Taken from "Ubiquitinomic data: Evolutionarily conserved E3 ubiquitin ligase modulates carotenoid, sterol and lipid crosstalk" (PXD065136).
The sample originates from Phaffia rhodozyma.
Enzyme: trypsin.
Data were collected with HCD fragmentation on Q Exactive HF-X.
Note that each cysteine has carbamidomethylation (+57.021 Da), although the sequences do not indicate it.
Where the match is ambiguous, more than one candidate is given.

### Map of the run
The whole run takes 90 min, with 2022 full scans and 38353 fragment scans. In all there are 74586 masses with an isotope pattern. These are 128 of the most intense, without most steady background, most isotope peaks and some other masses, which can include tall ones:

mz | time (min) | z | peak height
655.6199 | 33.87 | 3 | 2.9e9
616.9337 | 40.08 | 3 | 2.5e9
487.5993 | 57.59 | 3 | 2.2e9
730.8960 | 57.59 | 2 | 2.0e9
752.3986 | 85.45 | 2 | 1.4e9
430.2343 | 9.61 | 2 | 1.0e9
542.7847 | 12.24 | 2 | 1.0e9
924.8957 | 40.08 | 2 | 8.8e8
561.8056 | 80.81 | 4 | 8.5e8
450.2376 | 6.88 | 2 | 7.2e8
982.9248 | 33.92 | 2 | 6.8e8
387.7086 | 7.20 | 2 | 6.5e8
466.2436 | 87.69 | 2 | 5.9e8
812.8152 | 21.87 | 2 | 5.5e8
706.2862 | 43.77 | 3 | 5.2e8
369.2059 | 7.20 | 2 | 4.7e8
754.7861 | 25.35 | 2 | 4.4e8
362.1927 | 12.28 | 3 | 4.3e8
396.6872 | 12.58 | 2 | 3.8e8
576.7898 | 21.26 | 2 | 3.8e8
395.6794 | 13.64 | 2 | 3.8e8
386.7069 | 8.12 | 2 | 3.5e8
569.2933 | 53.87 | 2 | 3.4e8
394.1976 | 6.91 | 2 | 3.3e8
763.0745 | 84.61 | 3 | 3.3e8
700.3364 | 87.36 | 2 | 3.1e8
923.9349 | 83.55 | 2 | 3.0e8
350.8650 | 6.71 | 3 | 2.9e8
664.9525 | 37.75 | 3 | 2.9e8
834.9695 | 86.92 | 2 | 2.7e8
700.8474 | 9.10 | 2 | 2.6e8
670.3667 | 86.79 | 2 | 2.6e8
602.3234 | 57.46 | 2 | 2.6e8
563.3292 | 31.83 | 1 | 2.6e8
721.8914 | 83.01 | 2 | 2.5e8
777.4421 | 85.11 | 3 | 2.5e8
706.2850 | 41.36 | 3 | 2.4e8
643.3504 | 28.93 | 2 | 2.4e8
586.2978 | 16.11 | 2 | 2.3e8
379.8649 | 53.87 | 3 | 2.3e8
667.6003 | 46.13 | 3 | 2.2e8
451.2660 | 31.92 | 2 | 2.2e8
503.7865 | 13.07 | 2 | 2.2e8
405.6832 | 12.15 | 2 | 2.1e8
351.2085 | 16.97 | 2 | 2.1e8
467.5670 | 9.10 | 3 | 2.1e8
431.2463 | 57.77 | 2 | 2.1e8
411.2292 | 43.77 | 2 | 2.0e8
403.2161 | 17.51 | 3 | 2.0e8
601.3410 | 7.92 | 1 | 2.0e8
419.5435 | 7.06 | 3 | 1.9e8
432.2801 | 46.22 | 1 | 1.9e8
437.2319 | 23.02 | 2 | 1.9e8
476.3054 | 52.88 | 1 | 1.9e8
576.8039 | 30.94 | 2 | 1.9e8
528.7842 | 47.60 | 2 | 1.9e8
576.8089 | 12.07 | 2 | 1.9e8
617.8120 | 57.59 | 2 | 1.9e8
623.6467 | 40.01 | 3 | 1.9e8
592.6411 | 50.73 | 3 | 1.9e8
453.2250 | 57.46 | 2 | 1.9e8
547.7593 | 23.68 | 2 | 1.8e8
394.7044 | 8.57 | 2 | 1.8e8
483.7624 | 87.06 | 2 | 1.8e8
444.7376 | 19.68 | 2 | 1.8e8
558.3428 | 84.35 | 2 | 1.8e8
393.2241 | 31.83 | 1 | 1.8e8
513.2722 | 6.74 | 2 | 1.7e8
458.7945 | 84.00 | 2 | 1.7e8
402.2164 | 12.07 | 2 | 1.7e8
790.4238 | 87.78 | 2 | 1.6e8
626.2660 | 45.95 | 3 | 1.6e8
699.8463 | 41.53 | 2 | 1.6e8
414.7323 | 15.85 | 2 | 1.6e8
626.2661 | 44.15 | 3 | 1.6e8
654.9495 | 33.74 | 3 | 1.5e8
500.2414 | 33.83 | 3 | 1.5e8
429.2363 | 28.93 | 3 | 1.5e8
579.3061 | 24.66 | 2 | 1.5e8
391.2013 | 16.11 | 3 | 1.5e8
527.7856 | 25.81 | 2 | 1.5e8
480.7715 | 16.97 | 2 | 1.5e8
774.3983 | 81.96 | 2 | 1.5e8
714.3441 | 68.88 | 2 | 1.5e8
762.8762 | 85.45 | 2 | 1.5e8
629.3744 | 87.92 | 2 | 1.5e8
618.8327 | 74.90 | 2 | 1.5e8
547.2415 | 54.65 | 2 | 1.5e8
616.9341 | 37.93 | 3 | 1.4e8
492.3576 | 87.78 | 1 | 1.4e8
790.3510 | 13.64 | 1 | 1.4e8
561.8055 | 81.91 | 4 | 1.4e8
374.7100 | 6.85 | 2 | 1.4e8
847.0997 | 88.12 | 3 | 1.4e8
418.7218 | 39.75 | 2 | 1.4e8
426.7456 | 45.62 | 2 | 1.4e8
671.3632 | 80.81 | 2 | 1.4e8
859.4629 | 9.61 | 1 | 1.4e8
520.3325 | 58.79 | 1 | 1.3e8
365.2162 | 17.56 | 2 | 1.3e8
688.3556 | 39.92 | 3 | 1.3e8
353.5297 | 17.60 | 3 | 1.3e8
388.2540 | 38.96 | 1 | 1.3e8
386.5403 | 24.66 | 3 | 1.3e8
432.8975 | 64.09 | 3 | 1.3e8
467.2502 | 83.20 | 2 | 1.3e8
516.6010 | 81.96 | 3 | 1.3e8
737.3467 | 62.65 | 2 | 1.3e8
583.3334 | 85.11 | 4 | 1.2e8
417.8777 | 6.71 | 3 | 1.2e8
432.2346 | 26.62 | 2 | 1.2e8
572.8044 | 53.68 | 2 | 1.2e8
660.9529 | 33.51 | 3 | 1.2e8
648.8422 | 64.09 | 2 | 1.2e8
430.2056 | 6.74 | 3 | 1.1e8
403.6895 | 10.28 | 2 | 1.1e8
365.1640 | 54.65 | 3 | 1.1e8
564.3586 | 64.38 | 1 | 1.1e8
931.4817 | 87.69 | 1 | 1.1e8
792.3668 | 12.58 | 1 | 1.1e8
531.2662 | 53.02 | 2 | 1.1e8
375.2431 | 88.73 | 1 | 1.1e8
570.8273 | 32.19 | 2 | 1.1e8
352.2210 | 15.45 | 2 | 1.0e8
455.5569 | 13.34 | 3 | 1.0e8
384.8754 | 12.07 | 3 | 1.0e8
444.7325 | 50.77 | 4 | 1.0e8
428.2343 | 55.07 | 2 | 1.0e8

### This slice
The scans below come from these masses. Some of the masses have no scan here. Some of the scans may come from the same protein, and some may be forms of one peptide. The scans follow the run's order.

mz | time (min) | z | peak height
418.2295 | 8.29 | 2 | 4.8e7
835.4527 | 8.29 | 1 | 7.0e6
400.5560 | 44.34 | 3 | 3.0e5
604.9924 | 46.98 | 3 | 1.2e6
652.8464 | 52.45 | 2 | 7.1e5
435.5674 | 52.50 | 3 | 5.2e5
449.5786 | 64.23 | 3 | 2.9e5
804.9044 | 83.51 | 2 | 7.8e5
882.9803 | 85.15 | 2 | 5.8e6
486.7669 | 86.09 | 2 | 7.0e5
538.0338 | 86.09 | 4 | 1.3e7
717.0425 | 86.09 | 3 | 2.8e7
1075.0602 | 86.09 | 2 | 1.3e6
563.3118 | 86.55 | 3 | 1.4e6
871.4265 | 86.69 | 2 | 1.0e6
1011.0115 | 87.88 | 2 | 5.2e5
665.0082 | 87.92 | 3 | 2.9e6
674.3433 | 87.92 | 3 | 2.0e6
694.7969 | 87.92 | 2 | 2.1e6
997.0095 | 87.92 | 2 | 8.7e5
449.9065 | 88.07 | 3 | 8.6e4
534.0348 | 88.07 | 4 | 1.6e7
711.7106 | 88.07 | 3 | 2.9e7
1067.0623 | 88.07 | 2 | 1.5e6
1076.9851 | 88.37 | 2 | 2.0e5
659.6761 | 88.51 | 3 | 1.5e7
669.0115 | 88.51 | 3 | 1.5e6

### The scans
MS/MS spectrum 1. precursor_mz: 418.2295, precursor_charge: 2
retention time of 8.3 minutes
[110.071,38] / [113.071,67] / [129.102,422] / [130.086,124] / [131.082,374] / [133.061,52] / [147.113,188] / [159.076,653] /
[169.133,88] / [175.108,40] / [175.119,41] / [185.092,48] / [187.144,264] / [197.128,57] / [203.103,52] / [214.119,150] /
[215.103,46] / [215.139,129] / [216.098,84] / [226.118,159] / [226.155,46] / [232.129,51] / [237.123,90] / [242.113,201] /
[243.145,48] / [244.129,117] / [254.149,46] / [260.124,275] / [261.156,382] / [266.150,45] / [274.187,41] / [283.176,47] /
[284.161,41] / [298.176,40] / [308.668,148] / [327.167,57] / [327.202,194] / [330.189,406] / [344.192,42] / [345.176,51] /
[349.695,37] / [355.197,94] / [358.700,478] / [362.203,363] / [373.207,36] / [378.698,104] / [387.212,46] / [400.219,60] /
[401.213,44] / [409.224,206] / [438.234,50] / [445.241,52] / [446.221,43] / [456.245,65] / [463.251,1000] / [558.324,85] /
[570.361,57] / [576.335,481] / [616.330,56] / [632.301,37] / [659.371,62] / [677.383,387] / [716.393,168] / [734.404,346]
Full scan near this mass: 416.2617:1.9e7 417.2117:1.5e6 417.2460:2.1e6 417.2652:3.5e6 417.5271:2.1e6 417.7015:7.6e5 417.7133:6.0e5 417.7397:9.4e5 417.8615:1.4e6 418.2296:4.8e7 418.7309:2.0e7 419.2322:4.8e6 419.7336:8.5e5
Fragment ions: 463.251: y4 | 159.076: b2 | 576.335: y5 | 358.700: y7-18^2+ | 129.102: y1-18 | 330.189: y6-18^2+ | 677.383: y6 | 261.156: y2 | 131.082: a2 | 362.203: y3 | 734.404: y7 | 260.124: b3 | 187.144: int(TL-28) | 409.224: p-18^2+ | 242.113: b3-18 | 147.113: y1 | 716.393: y7-18 | 215.139: int(TL) | 130.086: y1-17 | 244.129: y2-17 | 355.197: b4-18 | 558.324: y5-18 | 216.098: int(TN) | 456.245: b5-18 | 659.371: y6-18 | 197.128: int(TL-18) | 445.241: y4-18 | 203.103: int(TT) | 232.129: y4^2+ | 345.176: y3-17 | 185.092: int(TT-18) | 243.145: y2-18 | 446.221: y4-17 | 344.192: y3-18 | 175.108: int(TT-28) | 373.207: b4
Proposed peptide: TGTLTTNK
Chance of being right: 99%

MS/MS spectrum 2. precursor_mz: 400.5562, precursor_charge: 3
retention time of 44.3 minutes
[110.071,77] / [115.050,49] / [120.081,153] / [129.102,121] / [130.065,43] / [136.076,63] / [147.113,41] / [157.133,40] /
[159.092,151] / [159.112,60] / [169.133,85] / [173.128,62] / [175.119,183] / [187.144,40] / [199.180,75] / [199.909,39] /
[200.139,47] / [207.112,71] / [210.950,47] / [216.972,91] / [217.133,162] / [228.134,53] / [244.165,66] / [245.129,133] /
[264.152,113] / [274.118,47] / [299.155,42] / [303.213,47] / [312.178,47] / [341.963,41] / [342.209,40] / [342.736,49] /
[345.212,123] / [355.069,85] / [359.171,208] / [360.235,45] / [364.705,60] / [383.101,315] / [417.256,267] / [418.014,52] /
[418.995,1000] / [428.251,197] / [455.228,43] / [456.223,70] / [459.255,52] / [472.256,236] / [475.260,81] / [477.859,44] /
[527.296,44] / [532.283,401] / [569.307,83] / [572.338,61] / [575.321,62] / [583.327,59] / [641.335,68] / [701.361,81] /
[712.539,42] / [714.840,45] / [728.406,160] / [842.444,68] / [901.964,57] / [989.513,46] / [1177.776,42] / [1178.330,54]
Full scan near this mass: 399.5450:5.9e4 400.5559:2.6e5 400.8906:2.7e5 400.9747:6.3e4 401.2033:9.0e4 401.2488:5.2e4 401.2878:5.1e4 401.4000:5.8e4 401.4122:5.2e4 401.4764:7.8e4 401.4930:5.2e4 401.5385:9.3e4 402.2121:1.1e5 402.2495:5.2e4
Fragment ions: 532.283: y3 | 417.256: y2 | 472.256: b4 | 359.171: int(PFN) | 175.119: y1 | 728.406: y5 | 120.081: immonium F | 569.307: b5 | 456.223: int(PFNP) | 842.444: y6 | 364.705: y5^2+ | 989.513: y7 | 455.228: b4-17
Proposed peptide: IPFNPVDK[+114.0429]R
Chance of being right: 99%

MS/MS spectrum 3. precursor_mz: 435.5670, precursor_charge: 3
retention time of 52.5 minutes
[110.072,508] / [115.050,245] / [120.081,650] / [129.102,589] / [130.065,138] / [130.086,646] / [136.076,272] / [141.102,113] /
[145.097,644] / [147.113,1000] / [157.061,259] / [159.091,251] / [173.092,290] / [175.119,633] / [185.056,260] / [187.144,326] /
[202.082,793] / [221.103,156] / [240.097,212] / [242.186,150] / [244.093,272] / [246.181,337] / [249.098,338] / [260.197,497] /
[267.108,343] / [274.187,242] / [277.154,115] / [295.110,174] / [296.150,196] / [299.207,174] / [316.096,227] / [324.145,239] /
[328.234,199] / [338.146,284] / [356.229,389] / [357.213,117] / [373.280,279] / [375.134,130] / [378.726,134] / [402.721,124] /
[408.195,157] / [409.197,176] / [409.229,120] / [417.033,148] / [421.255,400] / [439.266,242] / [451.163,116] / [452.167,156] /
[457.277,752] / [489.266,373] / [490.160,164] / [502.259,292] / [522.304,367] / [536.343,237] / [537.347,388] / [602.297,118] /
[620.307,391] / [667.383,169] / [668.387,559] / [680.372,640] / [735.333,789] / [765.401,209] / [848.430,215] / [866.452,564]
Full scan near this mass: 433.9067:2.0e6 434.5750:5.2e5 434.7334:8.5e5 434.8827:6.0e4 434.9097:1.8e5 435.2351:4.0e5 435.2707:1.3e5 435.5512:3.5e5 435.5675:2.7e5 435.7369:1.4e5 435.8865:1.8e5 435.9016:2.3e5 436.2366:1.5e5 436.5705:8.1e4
Fragment ions: 147.113: y1 | 735.333: y6 | 457.277: b4 | 130.086: y1-17 | 129.102: y1-18 | 620.307: y5 | 356.229: b3 | 489.266: y4 | 246.181: y2 | 439.266: b4-18 | 328.234: a3 | 667.383: b6-18 | 490.160: int(DMNE) | 375.134: int(MNE) | 602.297: y5-18 | 357.213: y3-18
Proposed peptide: NKLTIDMNEVK
Chance of being right: 99%

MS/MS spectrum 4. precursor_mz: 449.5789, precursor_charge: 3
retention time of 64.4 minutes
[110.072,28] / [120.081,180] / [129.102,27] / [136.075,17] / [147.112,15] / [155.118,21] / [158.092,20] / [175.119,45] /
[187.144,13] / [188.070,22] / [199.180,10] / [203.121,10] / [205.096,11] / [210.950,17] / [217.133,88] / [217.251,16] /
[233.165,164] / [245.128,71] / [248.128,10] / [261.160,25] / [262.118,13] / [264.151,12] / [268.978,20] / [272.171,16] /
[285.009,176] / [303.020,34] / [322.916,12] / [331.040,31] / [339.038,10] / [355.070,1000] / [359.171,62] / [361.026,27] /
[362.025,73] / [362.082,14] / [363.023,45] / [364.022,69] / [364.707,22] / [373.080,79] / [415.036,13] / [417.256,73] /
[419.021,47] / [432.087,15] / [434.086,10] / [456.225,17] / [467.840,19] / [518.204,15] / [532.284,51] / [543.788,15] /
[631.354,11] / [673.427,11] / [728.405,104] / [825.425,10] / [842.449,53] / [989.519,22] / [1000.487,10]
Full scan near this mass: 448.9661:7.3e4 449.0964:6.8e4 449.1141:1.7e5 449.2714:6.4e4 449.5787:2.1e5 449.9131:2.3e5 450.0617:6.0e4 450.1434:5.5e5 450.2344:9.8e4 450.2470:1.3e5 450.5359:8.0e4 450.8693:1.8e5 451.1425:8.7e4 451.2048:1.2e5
Compared with scan 2, this peptide measures about 147.07 Da heavier. Recurring here: scan 2's y1, y2, y3, y5, y5^2+, y6 and y7.
Fragment ions: 120.081: immonium F | 233.165: a2 | 728.405: y5 | 417.256: y2 | 359.171: int(PFN) | 842.449: y6 | 532.284: y3 | 175.119: y1 | 261.160: b2 | 364.707: y5^2+ | 989.519: y7 | 158.092: y1-17 | 456.225: int(PFNP) | 543.788: y8^2+ | 631.354: y4 | 825.425: y6-17
Proposed peptide: FIPFNPVDK[+114.0429]R
Chance of being right: 99%

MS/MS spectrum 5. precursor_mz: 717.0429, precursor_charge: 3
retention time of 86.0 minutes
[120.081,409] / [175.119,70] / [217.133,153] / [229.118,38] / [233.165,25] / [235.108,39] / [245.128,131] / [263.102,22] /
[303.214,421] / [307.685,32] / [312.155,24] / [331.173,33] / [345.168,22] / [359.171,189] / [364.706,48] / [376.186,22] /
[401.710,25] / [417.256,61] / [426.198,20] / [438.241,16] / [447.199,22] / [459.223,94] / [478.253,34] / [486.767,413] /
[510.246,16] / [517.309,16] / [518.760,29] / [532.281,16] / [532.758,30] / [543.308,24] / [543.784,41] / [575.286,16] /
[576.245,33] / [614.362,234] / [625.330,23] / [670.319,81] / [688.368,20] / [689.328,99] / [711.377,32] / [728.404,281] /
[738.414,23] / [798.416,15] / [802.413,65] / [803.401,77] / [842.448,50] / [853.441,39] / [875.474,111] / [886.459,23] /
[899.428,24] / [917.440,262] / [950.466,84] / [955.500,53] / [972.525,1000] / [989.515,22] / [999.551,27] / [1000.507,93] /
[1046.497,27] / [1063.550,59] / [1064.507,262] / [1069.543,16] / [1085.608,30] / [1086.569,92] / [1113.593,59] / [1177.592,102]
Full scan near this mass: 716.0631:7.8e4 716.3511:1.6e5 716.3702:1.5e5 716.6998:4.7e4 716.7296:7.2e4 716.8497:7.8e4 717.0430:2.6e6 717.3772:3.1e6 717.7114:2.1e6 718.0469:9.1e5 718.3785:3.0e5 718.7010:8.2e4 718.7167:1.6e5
Fragment ions: 972.525: y8 | 303.214: y2 | 486.767: y8^2+ | 120.081: immonium F | 728.404: y6 | 917.440: b7 | 1064.507: b8 | 614.362: y5 | 359.171: int(PFN) | 217.133: int(PF-28) | 245.128: int(PF) | 875.474: y7 | 1177.592: b9 | 689.328: b5 | 459.223: b7^2+ | 1000.507: b8-64 | 670.319: int(PFNPVD) | 175.119: y1 | 802.413: b6 | 1113.593: b9-64 | 955.500: y8-17 | 364.706: y6^2+ | 235.108: int(DF-28) | 853.441: b7-64 | 229.118: int(LD) | 478.253: y8-17^2+ | 576.245: b4 | 307.685: y5^2+ | 1085.608: y9 | 532.758: b8^2+ | 1046.497: b8-18 | 401.710: b6^2+ | 312.155: int(PVD) | 543.308: y9^2+ | 899.428: b7-18 | 625.330: b5-64 | 738.414: b6-64 | 376.186: int(LDF) | 345.168: b5^2+ | 447.199: b3 | 263.102: int(DF) | 426.198: int(NPVD) | 517.309: y4 | 438.241: y7^2+
Proposed peptide: K[+114.0429]GM[+15.9949]ELLDFIPFNPVDKR
Chance of being right: 99%

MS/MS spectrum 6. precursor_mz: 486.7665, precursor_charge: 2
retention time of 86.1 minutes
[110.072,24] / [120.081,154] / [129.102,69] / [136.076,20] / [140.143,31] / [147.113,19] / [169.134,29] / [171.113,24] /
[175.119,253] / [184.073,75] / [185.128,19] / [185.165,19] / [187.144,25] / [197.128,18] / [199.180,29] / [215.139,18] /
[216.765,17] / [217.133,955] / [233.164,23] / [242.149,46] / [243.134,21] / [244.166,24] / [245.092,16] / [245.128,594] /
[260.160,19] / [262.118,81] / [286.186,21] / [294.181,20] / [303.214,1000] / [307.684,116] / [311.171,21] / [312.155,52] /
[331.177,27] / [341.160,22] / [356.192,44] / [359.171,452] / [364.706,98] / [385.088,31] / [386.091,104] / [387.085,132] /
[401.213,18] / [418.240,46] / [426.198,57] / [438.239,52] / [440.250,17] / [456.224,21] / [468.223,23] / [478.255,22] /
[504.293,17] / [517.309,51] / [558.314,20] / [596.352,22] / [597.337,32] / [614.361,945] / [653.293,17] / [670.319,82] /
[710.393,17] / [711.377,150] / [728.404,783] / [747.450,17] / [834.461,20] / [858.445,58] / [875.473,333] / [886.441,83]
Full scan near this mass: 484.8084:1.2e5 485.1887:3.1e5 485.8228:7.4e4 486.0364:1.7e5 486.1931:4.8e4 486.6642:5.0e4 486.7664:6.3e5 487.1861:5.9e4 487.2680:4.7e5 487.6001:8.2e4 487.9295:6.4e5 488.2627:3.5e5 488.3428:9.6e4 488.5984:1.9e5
Relative to scan 5, this peptide measures about 1176.59 Da lighter. The two peak together, so the shorter may have broken off the longer in the ion source. The peaks in common include that scan's y2, y4, y5, y5^2+, y6, y6^2+, y7 and y7^2+.
Fragment ions: 303.214: y2 | 217.133: a2 | 614.361: y5 | 728.404: y6 | 245.128: b2 | 359.171: b3 | 875.473: y7 | 175.119: y1 | 120.081: immonium F | 711.377: y6-17 | 307.684: y5^2+ | 364.706: y6^2+ | 670.319: b6 | 262.118: int(FN) | 858.445: y7-17 | 426.198: int(NPVD) | 312.155: int(PVD) | 438.239: y7^2+ | 517.309: y4 | 418.240: y3 | 356.192: y6-17^2+ | 597.337: y5-17 | 169.134: int(PV-28) | 331.177: a3 | 478.255: p-17^2+ | 596.352: y5-18 | 341.160: b3-18 | 456.224: b4 | 311.171: int(NPV) | 286.186: y2-17 | 401.213: y3-17 | 197.128: int(PV) | 653.293: b6-17 | 440.250: int(PVDK) | 710.393: y6-18
Proposed peptide: PFNPVDKR
Chance of being right: 99%

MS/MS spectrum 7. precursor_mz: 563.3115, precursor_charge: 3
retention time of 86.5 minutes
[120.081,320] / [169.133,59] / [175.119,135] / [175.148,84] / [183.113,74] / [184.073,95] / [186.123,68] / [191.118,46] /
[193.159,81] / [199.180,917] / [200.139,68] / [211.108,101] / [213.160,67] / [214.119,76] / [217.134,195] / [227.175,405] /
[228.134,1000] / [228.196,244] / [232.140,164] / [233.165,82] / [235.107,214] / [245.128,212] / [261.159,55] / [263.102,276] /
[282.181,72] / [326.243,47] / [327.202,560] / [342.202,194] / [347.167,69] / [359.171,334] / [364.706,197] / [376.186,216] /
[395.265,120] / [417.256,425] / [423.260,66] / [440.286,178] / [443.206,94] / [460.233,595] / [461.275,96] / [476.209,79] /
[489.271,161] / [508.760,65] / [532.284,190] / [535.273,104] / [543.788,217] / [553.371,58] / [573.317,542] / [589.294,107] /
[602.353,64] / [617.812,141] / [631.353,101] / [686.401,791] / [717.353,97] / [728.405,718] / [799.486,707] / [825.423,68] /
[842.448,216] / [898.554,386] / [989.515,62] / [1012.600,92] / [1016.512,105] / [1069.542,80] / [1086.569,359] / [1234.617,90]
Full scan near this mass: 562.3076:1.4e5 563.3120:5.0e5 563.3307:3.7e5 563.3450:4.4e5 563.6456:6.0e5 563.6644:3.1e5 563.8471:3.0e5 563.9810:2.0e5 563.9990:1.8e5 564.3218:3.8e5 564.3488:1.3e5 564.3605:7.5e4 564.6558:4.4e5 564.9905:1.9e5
Against scan 4, this peptide measures about 341.20 Da heavier. The peaks in common include that scan's y2, y3, y4, y5, y5^2+, y6, y7 and y8^2+. Moved by the same mass: that scan's b2 to 602.353 (b5 here).
Fragment ions: 199.180: a2 | 728.405: y5 | 417.256: y2 | 227.175: b2 | 1086.569: y8 | 359.171: int(PFN) | 120.081: immonium F | 543.788: y8^2+ | 842.448: y6 | 376.186: int(LDF) | 364.706: y5^2+ | 342.202: b3 | 532.284: y3 | 489.271: b4 | 175.119: y1 | 535.273: y8-17^2+ | 631.353: y4 | 461.275: a4 | 1069.542: y8-17 | 825.423: y6-17 | 602.353: b5 | 989.515: y7
Proposed peptide: LLDFIPFNPVDK[+114.0429]R
Chance of being right: 99%

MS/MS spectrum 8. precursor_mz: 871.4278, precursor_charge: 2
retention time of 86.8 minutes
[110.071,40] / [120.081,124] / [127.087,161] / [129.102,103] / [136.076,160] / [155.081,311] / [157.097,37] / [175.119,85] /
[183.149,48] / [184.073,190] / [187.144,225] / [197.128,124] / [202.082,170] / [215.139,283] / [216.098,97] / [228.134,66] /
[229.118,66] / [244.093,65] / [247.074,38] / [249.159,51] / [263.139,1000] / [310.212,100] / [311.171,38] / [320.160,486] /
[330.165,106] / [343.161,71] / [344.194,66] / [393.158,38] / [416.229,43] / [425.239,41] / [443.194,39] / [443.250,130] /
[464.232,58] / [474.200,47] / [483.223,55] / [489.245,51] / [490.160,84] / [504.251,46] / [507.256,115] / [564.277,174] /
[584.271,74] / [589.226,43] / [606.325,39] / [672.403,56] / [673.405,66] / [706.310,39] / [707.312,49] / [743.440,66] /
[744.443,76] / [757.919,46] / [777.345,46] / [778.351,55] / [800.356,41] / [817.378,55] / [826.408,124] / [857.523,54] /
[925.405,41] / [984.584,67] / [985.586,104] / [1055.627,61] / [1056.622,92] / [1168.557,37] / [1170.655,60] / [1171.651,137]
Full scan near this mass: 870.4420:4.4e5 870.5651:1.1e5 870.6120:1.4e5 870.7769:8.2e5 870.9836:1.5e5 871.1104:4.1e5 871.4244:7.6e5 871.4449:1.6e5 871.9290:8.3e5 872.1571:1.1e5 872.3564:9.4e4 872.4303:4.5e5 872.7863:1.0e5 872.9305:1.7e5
Fragment ions: 263.139: y2 | 320.160: y3 | 155.081: int(GP) | 215.139: b2 | 187.144: a2 | 564.277: int(K[+114.0429]TYG) | 127.087: int(GP-28) | 136.076: immonium Y | 443.250: b4 | 826.408: y6 | 197.128: b2-18 | 120.081: immonium F | 507.256: int(K[+114.0429]TY) | 330.165: int(TID) | 310.212: b3-18 | 216.098: int(NE-28) | 490.160: int(DMNE) | 584.271: y5 | 343.161: int(NEV) | 229.118: int(ID) | 344.194: int(K[+114.0429]T) | 244.093: int(NE) | 817.378: b7 | 483.223: y4 | 489.245: int(K[+114.0429]TY-18) | 474.200: int(IDMN) | 800.356: b7-17 | 425.239: b4-18 | 606.325: int(VK[+114.0429]TY) | 247.074: int(DM) | 1168.557: y9
Proposed peptide: LTIDMNEVK[+114.0429]TYGPF
Chance of being right: 99%

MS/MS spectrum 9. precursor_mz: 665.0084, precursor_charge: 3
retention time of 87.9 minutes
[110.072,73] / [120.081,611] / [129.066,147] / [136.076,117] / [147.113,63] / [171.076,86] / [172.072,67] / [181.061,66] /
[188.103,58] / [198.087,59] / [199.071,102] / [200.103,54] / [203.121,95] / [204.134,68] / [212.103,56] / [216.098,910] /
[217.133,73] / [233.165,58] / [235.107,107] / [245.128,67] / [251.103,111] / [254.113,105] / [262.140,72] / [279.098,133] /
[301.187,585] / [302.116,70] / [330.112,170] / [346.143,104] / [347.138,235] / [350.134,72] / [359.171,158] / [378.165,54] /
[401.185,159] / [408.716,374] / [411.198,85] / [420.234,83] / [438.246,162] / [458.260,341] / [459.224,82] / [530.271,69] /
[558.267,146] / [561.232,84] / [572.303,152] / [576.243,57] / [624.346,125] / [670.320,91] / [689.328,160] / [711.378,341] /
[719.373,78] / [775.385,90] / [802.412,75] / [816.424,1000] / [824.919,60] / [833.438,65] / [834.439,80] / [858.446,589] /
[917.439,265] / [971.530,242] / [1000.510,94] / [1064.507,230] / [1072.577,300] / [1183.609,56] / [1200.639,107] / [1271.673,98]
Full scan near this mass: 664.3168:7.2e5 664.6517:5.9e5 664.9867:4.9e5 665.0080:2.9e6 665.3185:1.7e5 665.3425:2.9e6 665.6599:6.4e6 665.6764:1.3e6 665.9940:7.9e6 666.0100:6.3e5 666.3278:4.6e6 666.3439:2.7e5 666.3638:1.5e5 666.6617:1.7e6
Relative to scan 5, this peptide measures about 156.10 Da lighter. The peaks in common include scan 5's b4, b5, b6, b7, b7^2+ and b8. Moved by the same mass: scan 5's y2 to 147.113 (y1 here), y5 to 458.260 (y4 here), y6 to 572.303 (y5 here), y7 to 719.373 (y6 here), y8 to 816.424 (y7 here).
Fragment ions: 816.424: y7 | 120.081: immonium F | 408.716: y7^2+ | 458.260: y4 | 917.439: b7 | 1064.507: b8 | 689.328: b5 | 359.171: int(PFN) | 572.303: y5 | 1000.510: b8-64 | 670.320: int(PFNPVD) | 459.224: b7^2+ | 719.373: y6 | 802.412: b6 | 262.140: y2 | 147.113: y1 | 576.243: b4
Proposed peptide: K[+114.0429]GM[+15.9949]ELLDFIPFNPVDK
Chance of being right: 99%
Looks chimeric with: TNMVDYAQTLFSSVHPGK [z=3] - 204.134: y2 | 216.098: b2 | 301.187: y3 | 347.138: b3 | 438.246: y4 | 561.232: b5 | 624.346: y6 | 711.378: y7 | 858.446: y8 | 971.530: y9 | 1072.577: y10 | 1200.639: y11 | 1271.673: y12

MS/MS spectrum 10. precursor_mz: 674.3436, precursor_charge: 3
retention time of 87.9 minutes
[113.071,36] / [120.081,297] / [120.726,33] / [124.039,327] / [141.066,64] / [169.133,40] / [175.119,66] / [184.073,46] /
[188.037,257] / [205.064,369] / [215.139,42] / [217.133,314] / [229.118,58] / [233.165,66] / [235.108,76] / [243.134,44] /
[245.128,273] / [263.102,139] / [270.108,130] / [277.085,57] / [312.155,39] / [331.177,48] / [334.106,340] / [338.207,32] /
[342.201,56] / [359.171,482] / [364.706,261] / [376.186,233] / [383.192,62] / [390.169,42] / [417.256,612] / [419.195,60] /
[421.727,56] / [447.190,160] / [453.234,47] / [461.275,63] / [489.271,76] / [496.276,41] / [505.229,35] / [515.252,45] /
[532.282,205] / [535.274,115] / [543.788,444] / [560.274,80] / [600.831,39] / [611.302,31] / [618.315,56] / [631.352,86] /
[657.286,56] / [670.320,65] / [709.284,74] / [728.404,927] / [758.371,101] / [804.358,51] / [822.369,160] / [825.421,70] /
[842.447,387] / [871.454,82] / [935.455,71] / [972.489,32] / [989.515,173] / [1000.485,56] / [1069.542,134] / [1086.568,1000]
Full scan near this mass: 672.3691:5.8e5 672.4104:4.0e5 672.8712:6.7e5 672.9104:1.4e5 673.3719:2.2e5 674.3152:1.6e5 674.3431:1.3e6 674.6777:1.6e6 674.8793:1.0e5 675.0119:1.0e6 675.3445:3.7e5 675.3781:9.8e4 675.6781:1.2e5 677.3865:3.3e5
Against scan 7, this peptide measures about 333.10 Da heavier. Recurring here: scan 7's y3, y4, y5, y5^2+, y6, y7, y8 and y8^2+. Moved by the same mass: scan 7's b2 to 560.274 (b5 here), b4 to 822.369 (b7 here), b5 to 935.455 (b8 here).
Fragment ions: 1086.568: y8 | 728.404: y5 | 417.256: y2 | 359.171: int(PFN) | 543.788: y8^2+ | 842.447: y6 | 205.064: b2 | 334.106: b3 | 217.133: int(PF-28) | 120.081: immonium F | 245.128: int(PF) | 364.706: y5^2+ | 376.186: int(LDF) | 532.282: y3 | 989.515: y7 | 822.369: b7 | 447.190: b4 | 263.102: int(DF) | 1069.542: y8-17 | 270.108: b3-64 | 535.274: y8-17^2+ | 758.371: b7-64 | 631.352: y4 | 871.454: b8-64 | 560.274: b5 | 489.271: int(LLDF) | 235.108: int(DF-28) | 935.455: b8 | 825.421: y6-17 | 175.119: y1 | 670.320: int(PFNPVD) | 141.066: b2-64 | 383.192: b4-64 | 419.195: a4 | 229.118: int(LD) | 277.085: int(M[+15.9949]E) | 421.727: y6^2+ | 342.201: int(LLD) | 657.286: b6-18 | 804.358: b7-18 | 515.252: y3-17 | 243.134: int(EL) | 215.139: int(EL-28) | 390.169: int(M[+15.9949]EL) | 496.276: b5-64 | 312.155: int(PVD) | 972.489: y7-17 | 611.302: b6-64
Proposed peptide: GM[+15.9949]ELLDFIPFNPVDK[+114.0429]R
Chance of being right: 99%

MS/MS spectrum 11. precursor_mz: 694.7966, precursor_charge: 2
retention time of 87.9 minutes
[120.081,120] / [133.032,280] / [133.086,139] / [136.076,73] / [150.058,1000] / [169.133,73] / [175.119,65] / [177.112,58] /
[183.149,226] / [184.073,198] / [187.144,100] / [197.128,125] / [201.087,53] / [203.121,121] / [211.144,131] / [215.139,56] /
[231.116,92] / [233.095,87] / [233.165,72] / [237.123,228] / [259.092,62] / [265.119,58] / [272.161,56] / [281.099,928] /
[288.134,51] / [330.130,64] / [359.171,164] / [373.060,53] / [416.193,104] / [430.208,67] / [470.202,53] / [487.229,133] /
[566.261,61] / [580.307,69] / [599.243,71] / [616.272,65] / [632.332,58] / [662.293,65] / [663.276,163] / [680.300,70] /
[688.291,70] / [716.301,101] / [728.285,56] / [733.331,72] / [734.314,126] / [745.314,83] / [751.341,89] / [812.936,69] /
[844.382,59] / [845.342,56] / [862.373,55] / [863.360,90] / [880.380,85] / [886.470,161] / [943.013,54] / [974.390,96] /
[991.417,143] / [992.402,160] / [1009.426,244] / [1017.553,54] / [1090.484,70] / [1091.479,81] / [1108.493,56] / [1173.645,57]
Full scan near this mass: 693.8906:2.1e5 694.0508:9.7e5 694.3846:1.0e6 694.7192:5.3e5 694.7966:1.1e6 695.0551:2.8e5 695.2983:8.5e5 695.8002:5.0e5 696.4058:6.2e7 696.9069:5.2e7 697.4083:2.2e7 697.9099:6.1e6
Fragment ions: 150.058: y1 | 281.099: y2 | 1009.426: b9 | 237.123: a2 | 359.171: int(PFN) | 663.276: b6-17 | 992.402: b9-17 | 991.417: b9-18 | 734.314: b7-17 | 203.121: int(VM-28) | 120.081: immonium F | 416.193: int(GPFN) | 231.116: int(VM) | 863.360: b8-17 | 751.341: b7 | 880.380: b8 | 1091.479: b10-18 M+1 | 136.076: immonium Y | 733.331: b7-18 | 680.300: b6 | 688.291: int(PFNAEE) | 1090.484: b10-18 | 430.208: int(PFNA) | 662.293: b6-18 | 330.130: int(AEE) | 259.092: int(EE) | 566.261: b5 | 265.119: b2 | 1108.493: b10 | 862.373: b8-18 | 201.087: int(AE)
Proposed peptide: TYGPFNAEEVMM
Chance of being right: 99%

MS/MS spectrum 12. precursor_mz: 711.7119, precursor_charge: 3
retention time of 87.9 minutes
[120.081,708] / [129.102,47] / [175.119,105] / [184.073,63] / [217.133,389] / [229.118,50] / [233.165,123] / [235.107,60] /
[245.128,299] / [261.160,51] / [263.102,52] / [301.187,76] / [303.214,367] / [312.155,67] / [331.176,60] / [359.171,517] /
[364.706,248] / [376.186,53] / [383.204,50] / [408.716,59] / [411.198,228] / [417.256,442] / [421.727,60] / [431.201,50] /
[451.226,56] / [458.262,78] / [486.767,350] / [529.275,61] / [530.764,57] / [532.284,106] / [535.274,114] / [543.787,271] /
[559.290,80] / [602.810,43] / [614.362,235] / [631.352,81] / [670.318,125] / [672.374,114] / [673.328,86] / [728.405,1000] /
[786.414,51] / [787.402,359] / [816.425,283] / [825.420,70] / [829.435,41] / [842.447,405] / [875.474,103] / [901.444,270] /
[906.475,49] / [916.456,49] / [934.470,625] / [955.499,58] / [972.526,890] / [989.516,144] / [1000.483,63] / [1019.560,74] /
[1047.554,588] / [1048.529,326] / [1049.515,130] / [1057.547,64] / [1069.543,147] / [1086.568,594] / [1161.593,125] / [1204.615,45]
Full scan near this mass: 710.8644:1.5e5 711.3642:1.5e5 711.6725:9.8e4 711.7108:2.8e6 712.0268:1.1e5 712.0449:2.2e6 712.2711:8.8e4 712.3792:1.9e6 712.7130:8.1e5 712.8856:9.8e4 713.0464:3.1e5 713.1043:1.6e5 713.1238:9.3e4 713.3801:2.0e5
Against scan 7, this peptide measures about 445.20 Da heavier. Shared peaks include that scan's y3, y4, y5, y5^2+, y6, y7, y8 and y8^2+. Moved by the same mass: that scan's b2 to 672.374 (b6 here), b3 to 787.402 (b7 here), b4 to 934.470 (b8 here), b5 to 1047.554 (b9 here).
Fragment ions: 728.405: y5 | 120.081: immonium F | 934.470: b8 | 1086.568: y8 | 1047.554: b9 | 359.171: int(PFN) | 417.256: y2 | 842.447: y6 | 217.133: int(PF-28) | 787.402: b7 | 245.128: int(PF) | 543.787: y8^2+ | 364.706: y5^2+ | 1069.543: y8-17 | 989.516: y7 | 670.318: int(PFNPVD) | 233.165: int(FI-28) | 535.274: y8-17^2+ | 672.374: b6 | 532.284: y3 | 175.119: y1 | 631.352: y4 | 559.290: b5 | 1019.560: a9 | 825.420: y6-17 | 312.155: int(PVD) | 421.727: y6^2+ | 235.107: int(DF-28) | 376.186: int(LDF) | 263.102: int(DF) | 261.160: int(FI) | 229.118: int(LD) | 906.475: a8 | 916.456: b8-18
Proposed peptide: KGMELLDFIPFNPVDK[+114.0429]R
Chance of being right: 99%

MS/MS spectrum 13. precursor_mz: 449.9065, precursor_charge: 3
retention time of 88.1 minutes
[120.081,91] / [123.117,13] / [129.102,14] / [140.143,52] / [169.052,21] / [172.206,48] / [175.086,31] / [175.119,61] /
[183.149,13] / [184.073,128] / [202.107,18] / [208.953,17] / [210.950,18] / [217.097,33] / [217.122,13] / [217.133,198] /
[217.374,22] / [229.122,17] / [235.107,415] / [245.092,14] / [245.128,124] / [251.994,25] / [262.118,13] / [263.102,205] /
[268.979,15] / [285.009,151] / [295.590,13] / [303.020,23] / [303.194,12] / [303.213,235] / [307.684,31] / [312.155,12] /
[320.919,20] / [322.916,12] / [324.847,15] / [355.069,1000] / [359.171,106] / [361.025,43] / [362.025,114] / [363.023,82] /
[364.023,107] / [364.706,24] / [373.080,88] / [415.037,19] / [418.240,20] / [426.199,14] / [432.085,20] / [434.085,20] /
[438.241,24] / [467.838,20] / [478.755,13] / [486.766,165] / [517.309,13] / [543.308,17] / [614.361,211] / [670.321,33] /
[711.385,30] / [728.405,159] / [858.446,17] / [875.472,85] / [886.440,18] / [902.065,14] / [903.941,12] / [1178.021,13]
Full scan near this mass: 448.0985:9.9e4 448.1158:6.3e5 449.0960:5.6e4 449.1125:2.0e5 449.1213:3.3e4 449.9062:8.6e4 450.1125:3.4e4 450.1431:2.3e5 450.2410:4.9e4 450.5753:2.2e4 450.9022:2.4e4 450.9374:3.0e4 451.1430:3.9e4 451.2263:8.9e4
Compared with scan 6, this peptide measures about 375.18 Da heavier. Shared peaks include scan 6's y3, y4, y5, y5^2+, y6, y6^2+, y7 and y7^2+.
Fragment ions: 235.107: a2 | 303.213: y2 | 614.361: y5 | 263.102: b2 | 486.766: y8^2+ | 728.405: y6 | 359.171: int(PFN) | 120.081: immonium F | 875.472: y7 | 175.119: y1 | 670.321: int(PFNPVD) | 307.684: y5^2+ | 711.385: y6-17 | 438.241: y7^2+ | 364.706: y6^2+ | 418.240: y3 | 543.308: y9^2+ | 858.446: y7-17 | 324.847: y8^3+ | 245.092: b2-18 | 426.199: int(NPVD) | 517.309: y4 | 312.155: int(PVD)
Proposed peptide: DFIPFNPVDKR
Chance of being right: 99%

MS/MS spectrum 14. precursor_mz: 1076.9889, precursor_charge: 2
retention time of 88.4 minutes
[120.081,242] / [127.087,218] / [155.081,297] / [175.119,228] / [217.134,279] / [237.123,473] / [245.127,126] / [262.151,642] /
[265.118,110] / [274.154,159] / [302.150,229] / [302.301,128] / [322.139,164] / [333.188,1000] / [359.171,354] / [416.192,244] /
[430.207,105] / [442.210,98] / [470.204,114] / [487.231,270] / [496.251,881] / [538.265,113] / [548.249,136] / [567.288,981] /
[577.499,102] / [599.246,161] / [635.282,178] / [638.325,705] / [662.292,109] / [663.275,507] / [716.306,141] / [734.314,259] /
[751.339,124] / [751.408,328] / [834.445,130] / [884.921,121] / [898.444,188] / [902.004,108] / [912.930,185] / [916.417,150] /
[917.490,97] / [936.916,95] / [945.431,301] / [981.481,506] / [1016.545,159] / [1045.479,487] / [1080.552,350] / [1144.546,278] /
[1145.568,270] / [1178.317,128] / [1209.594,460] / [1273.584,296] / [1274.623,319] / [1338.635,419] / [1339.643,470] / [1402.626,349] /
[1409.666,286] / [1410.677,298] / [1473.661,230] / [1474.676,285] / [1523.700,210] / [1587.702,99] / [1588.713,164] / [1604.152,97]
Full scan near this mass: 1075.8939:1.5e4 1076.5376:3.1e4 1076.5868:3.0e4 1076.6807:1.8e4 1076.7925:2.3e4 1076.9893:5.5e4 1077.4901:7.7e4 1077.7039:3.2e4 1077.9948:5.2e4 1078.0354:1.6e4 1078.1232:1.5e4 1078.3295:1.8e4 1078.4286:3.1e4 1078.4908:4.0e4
Against scan 11, this peptide measures about 764.38 Da heavier. The peaks in common include that scan's b2 and b7. Shifted by that mass: that scan's y2 to 1045.479 (y9 here).
Fragment ions: 333.188: y3 | 567.288: y5 | 496.251: y4 | 638.325: y6 | 262.151: y2 | 663.275: b6-17 | 981.481: y9-64 | 1045.479: y9 | 237.123: a2 | 1339.643: y12-64 M+1 | 1209.594: y11-64 | 1338.635: y12-64 | 359.171: int(PFN) | 1080.552: y10-64 | 1402.626: y12 | 751.408: y7 | 1410.677: y13-64 M+1 | 155.081: int(GP) | 1273.584: y11 | 1409.666: y13-64 | 1474.676: y13 M+1 | 1144.546: y10 | 734.314: b7-17 | 416.192: int(GPFN) | 120.081: immonium F | 1473.661: y13 | 302.150: int(GPF) | 175.119: y1 | 127.087: int(GP-28) | 898.444: y8 | 322.139: b3 | 1588.713: y14 M+1 | 916.417: y16^2+ | 548.249: b5-18 | 834.445: y8-64 | 245.127: y2-17 | 751.339: b7 | 265.118: b2 | 662.292: b6-18 | 430.207: int(PFNA) | 1587.702: y14
Proposed peptide: TYGPFNAEEVM[+15.9949]M[+15.9949]LAAYASR
Chance of being right: 99%

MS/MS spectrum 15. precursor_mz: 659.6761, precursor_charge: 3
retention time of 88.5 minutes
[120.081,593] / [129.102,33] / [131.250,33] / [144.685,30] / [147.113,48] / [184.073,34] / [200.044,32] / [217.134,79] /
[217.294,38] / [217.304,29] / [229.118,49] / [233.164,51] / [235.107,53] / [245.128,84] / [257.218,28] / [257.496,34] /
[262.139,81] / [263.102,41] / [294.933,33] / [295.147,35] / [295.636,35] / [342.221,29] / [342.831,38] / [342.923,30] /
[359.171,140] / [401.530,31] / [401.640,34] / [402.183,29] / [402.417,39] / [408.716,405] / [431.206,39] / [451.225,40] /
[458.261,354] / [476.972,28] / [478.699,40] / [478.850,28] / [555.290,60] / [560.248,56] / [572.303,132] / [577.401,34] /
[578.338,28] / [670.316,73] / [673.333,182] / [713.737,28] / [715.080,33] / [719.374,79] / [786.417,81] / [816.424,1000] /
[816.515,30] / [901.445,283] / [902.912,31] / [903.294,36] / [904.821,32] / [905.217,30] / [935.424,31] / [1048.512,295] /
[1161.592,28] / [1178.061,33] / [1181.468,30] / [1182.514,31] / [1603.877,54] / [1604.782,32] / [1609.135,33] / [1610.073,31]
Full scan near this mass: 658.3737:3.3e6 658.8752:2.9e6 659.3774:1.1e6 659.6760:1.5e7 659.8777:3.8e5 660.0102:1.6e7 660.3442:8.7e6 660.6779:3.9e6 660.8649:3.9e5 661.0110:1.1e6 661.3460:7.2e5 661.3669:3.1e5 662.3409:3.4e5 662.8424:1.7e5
Against scan 9, this peptide measures about 16.00 Da lighter. Recurring here: scan 9's y1, y2, y4, y5, y6, y7 and y7^2+. Shifted by that mass, divided by the ion's charge: that scan's b4 to 560.248, b5 to 673.333, b6 to 786.417, b7 to 901.445, b7^2+ to 451.225.
Fragment ions: 816.424: y7 | 120.081: immonium F | 408.716: y7^2+ | 458.261: y4 | 1048.512: b8 | 901.445: b7 | 673.333: b5 | 359.171: int(PFN) | 572.303: y5 | 245.128: int(PF) | 262.139: y2 | 786.417: b6 | 217.134: int(PF-28) | 719.374: y6 | 670.316: int(PFNPVD) | 555.290: int(PFNPV) | 560.248: b4 | 235.107: int(DF-28) | 229.118: int(LD) | 147.113: y1 | 263.102: int(DF) | 451.225: b7^2+ | 431.206: b3 | 129.102: y1-18 | 1161.592: b9
Proposed peptide: K[+114.0429]GMELLDFIPFNPVDK
Chance of being right: 99%

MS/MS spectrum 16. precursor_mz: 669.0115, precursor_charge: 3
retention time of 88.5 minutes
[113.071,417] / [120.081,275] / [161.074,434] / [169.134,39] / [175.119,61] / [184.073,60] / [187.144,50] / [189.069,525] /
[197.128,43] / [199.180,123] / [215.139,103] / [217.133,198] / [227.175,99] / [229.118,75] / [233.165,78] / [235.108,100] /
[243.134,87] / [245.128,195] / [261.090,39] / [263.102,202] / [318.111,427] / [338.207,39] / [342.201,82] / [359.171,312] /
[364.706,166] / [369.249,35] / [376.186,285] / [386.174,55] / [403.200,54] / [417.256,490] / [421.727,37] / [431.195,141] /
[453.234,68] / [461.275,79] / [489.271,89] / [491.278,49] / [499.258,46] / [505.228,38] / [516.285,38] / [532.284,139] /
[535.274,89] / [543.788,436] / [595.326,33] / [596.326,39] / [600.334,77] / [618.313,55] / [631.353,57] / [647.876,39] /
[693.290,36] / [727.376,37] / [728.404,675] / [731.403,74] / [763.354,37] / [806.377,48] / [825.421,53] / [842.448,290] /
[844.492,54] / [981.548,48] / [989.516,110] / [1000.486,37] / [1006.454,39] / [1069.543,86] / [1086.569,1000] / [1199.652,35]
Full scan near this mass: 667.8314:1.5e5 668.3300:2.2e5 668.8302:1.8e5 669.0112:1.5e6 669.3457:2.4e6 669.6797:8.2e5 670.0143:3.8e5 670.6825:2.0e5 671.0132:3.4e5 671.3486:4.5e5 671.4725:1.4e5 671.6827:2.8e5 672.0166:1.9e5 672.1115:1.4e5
Against scan 10, the neutral mass is about 16.00 Da lighter. Shared peaks include that scan's y4, y5, y5^2+, y6, y6^2+, y7, y8 and y8^2+. Moved by the same mass: that scan's b2 to 189.069, b3 to 318.111, b4 to 431.195, b7 to 806.377.
Fragment ions: 1086.569: y8 | 728.404: y5 | 189.069: b2 | 417.256: y2 | 543.788: y8^2+ | 161.074: a2 | 318.111: b3 | 359.171: int(PFN) | 842.448: y6 | 376.186: int(LDF) | 120.081: immonium F | 263.102: int(DF) | 217.133: int(PF-28) | 245.128: int(PF) | 364.706: y5^2+ | 431.195: b4 | 532.284: y3 | 199.180: int(LL-28) | 989.516: y7 | 215.139: int(EL-28) | 235.108: int(DF-28) | 227.175: int(LL) | 535.274: y8-17^2+ | 489.271: int(LLDF) | 243.134: int(EL) | 1069.543: y8-17 | 342.201: int(LLD) | 600.334: y9^2+ | 229.118: int(LD) | 175.119: y1 | 631.353: y4 | 403.200: a4 | 825.421: y6-17 | 806.377: b7 | 197.128: int(PV) | 169.134: int(PV-28) | 261.090: int(ME) | 421.727: y6^2+ | 1199.652: y9
Proposed peptide: GMELLDFIPFNPVDK[+114.0429]R
Chance of being right: 99%

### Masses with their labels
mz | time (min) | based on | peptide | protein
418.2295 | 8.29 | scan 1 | TGTLTTNK | Plasma membrane ATPase (A0A0F7SPR8)
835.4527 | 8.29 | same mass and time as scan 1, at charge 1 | TGTLTTNK | Plasma membrane ATPase (A0A0F7SPR8)
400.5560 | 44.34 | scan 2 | IPFNPVDK[+114.0429]R | Plasma membrane ATPase (A0A0F7SPR8)
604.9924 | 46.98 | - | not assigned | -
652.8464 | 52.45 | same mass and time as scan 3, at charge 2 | NKLTIDMNEVK | Plasma membrane ATPase (A0A0F7SPR8)
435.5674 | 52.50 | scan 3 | NKLTIDMNEVK | Plasma membrane ATPase (A0A0F7SPR8)
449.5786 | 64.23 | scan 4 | FIPFNPVDK[+114.0429]R | Plasma membrane ATPase (A0A0F7SPR8)
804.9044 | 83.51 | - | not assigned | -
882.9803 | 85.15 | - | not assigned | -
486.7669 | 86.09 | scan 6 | PFNPVDKR | Plasma membrane ATPase (A0A0F7SPR8)
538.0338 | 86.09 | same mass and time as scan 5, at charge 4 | K[+114.0429]GM[+15.9949]ELLDFIPFNPVDKR | Plasma membrane ATPase (A0A0F7SPR8)
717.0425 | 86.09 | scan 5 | K[+114.0429]GM[+15.9949]ELLDFIPFNPVDKR | Plasma membrane ATPase (A0A0F7SPR8)
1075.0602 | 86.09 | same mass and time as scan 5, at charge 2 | K[+114.0429]GM[+15.9949]ELLDFIPFNPVDKR | Plasma membrane ATPase (A0A0F7SPR8)
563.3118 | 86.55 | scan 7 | LLDFIPFNPVDK[+114.0429]R | Plasma membrane ATPase (A0A0F7SPR8)
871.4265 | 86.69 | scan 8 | LTIDMNEVK[+114.0429]TYGPF | Plasma membrane ATPase (A0A0F7SPR8)
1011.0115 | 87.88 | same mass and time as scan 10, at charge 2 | GM[+15.9949]ELLDFIPFNPVDK[+114.0429]R | Plasma membrane ATPase (A0A0F7SPR8)
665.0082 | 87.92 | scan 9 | K[+114.0429]GM[+15.9949]ELLDFIPFNPVDK | Plasma membrane ATPase (A0A0F7SPR8)
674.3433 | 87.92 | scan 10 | GM[+15.9949]ELLDFIPFNPVDK[+114.0429]R | Plasma membrane ATPase (A0A0F7SPR8)
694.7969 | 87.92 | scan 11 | TYGPFNAEEVMM | Plasma membrane ATPase (A0A0F7SPR8)
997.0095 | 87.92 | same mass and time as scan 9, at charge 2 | K[+114.0429]GM[+15.9949]ELLDFIPFNPVDK | Plasma membrane ATPase (A0A0F7SPR8)
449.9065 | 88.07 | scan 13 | DFIPFNPVDKR | Plasma membrane ATPase (A0A0F7SPR8)
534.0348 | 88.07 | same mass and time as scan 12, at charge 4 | KGMELLDFIPFNPVDK[+114.0429]R | Plasma membrane ATPase (A0A0F7SPR8)
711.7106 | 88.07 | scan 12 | KGMELLDFIPFNPVDK[+114.0429]R | Plasma membrane ATPase (A0A0F7SPR8)
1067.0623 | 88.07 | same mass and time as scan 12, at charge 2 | KGMELLDFIPFNPVDK[+114.0429]R | Plasma membrane ATPase (A0A0F7SPR8)
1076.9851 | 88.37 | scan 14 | TYGPFNAEEVM[+15.9949]M[+15.9949]LAAYASR | Plasma membrane ATPase (A0A0F7SPR8)
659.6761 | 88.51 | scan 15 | K[+114.0429]GMELLDFIPFNPVDK | Plasma membrane ATPase (A0A0F7SPR8)
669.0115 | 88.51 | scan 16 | GMELLDFIPFNPVDK[+114.0429]R | Plasma membrane ATPase (A0A0F7SPR8)

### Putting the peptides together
- Scans 1, 2, 3, 4, 5, 6, 7, 8, 9, 10, 11, 12, 13, 14, 15 and 16: 13 peptides of Plasma membrane ATPase (A0A0F7SPR8, Phaffia rhodozyma). These scans cover residues 378-413 and 436-452 of its 981 residues.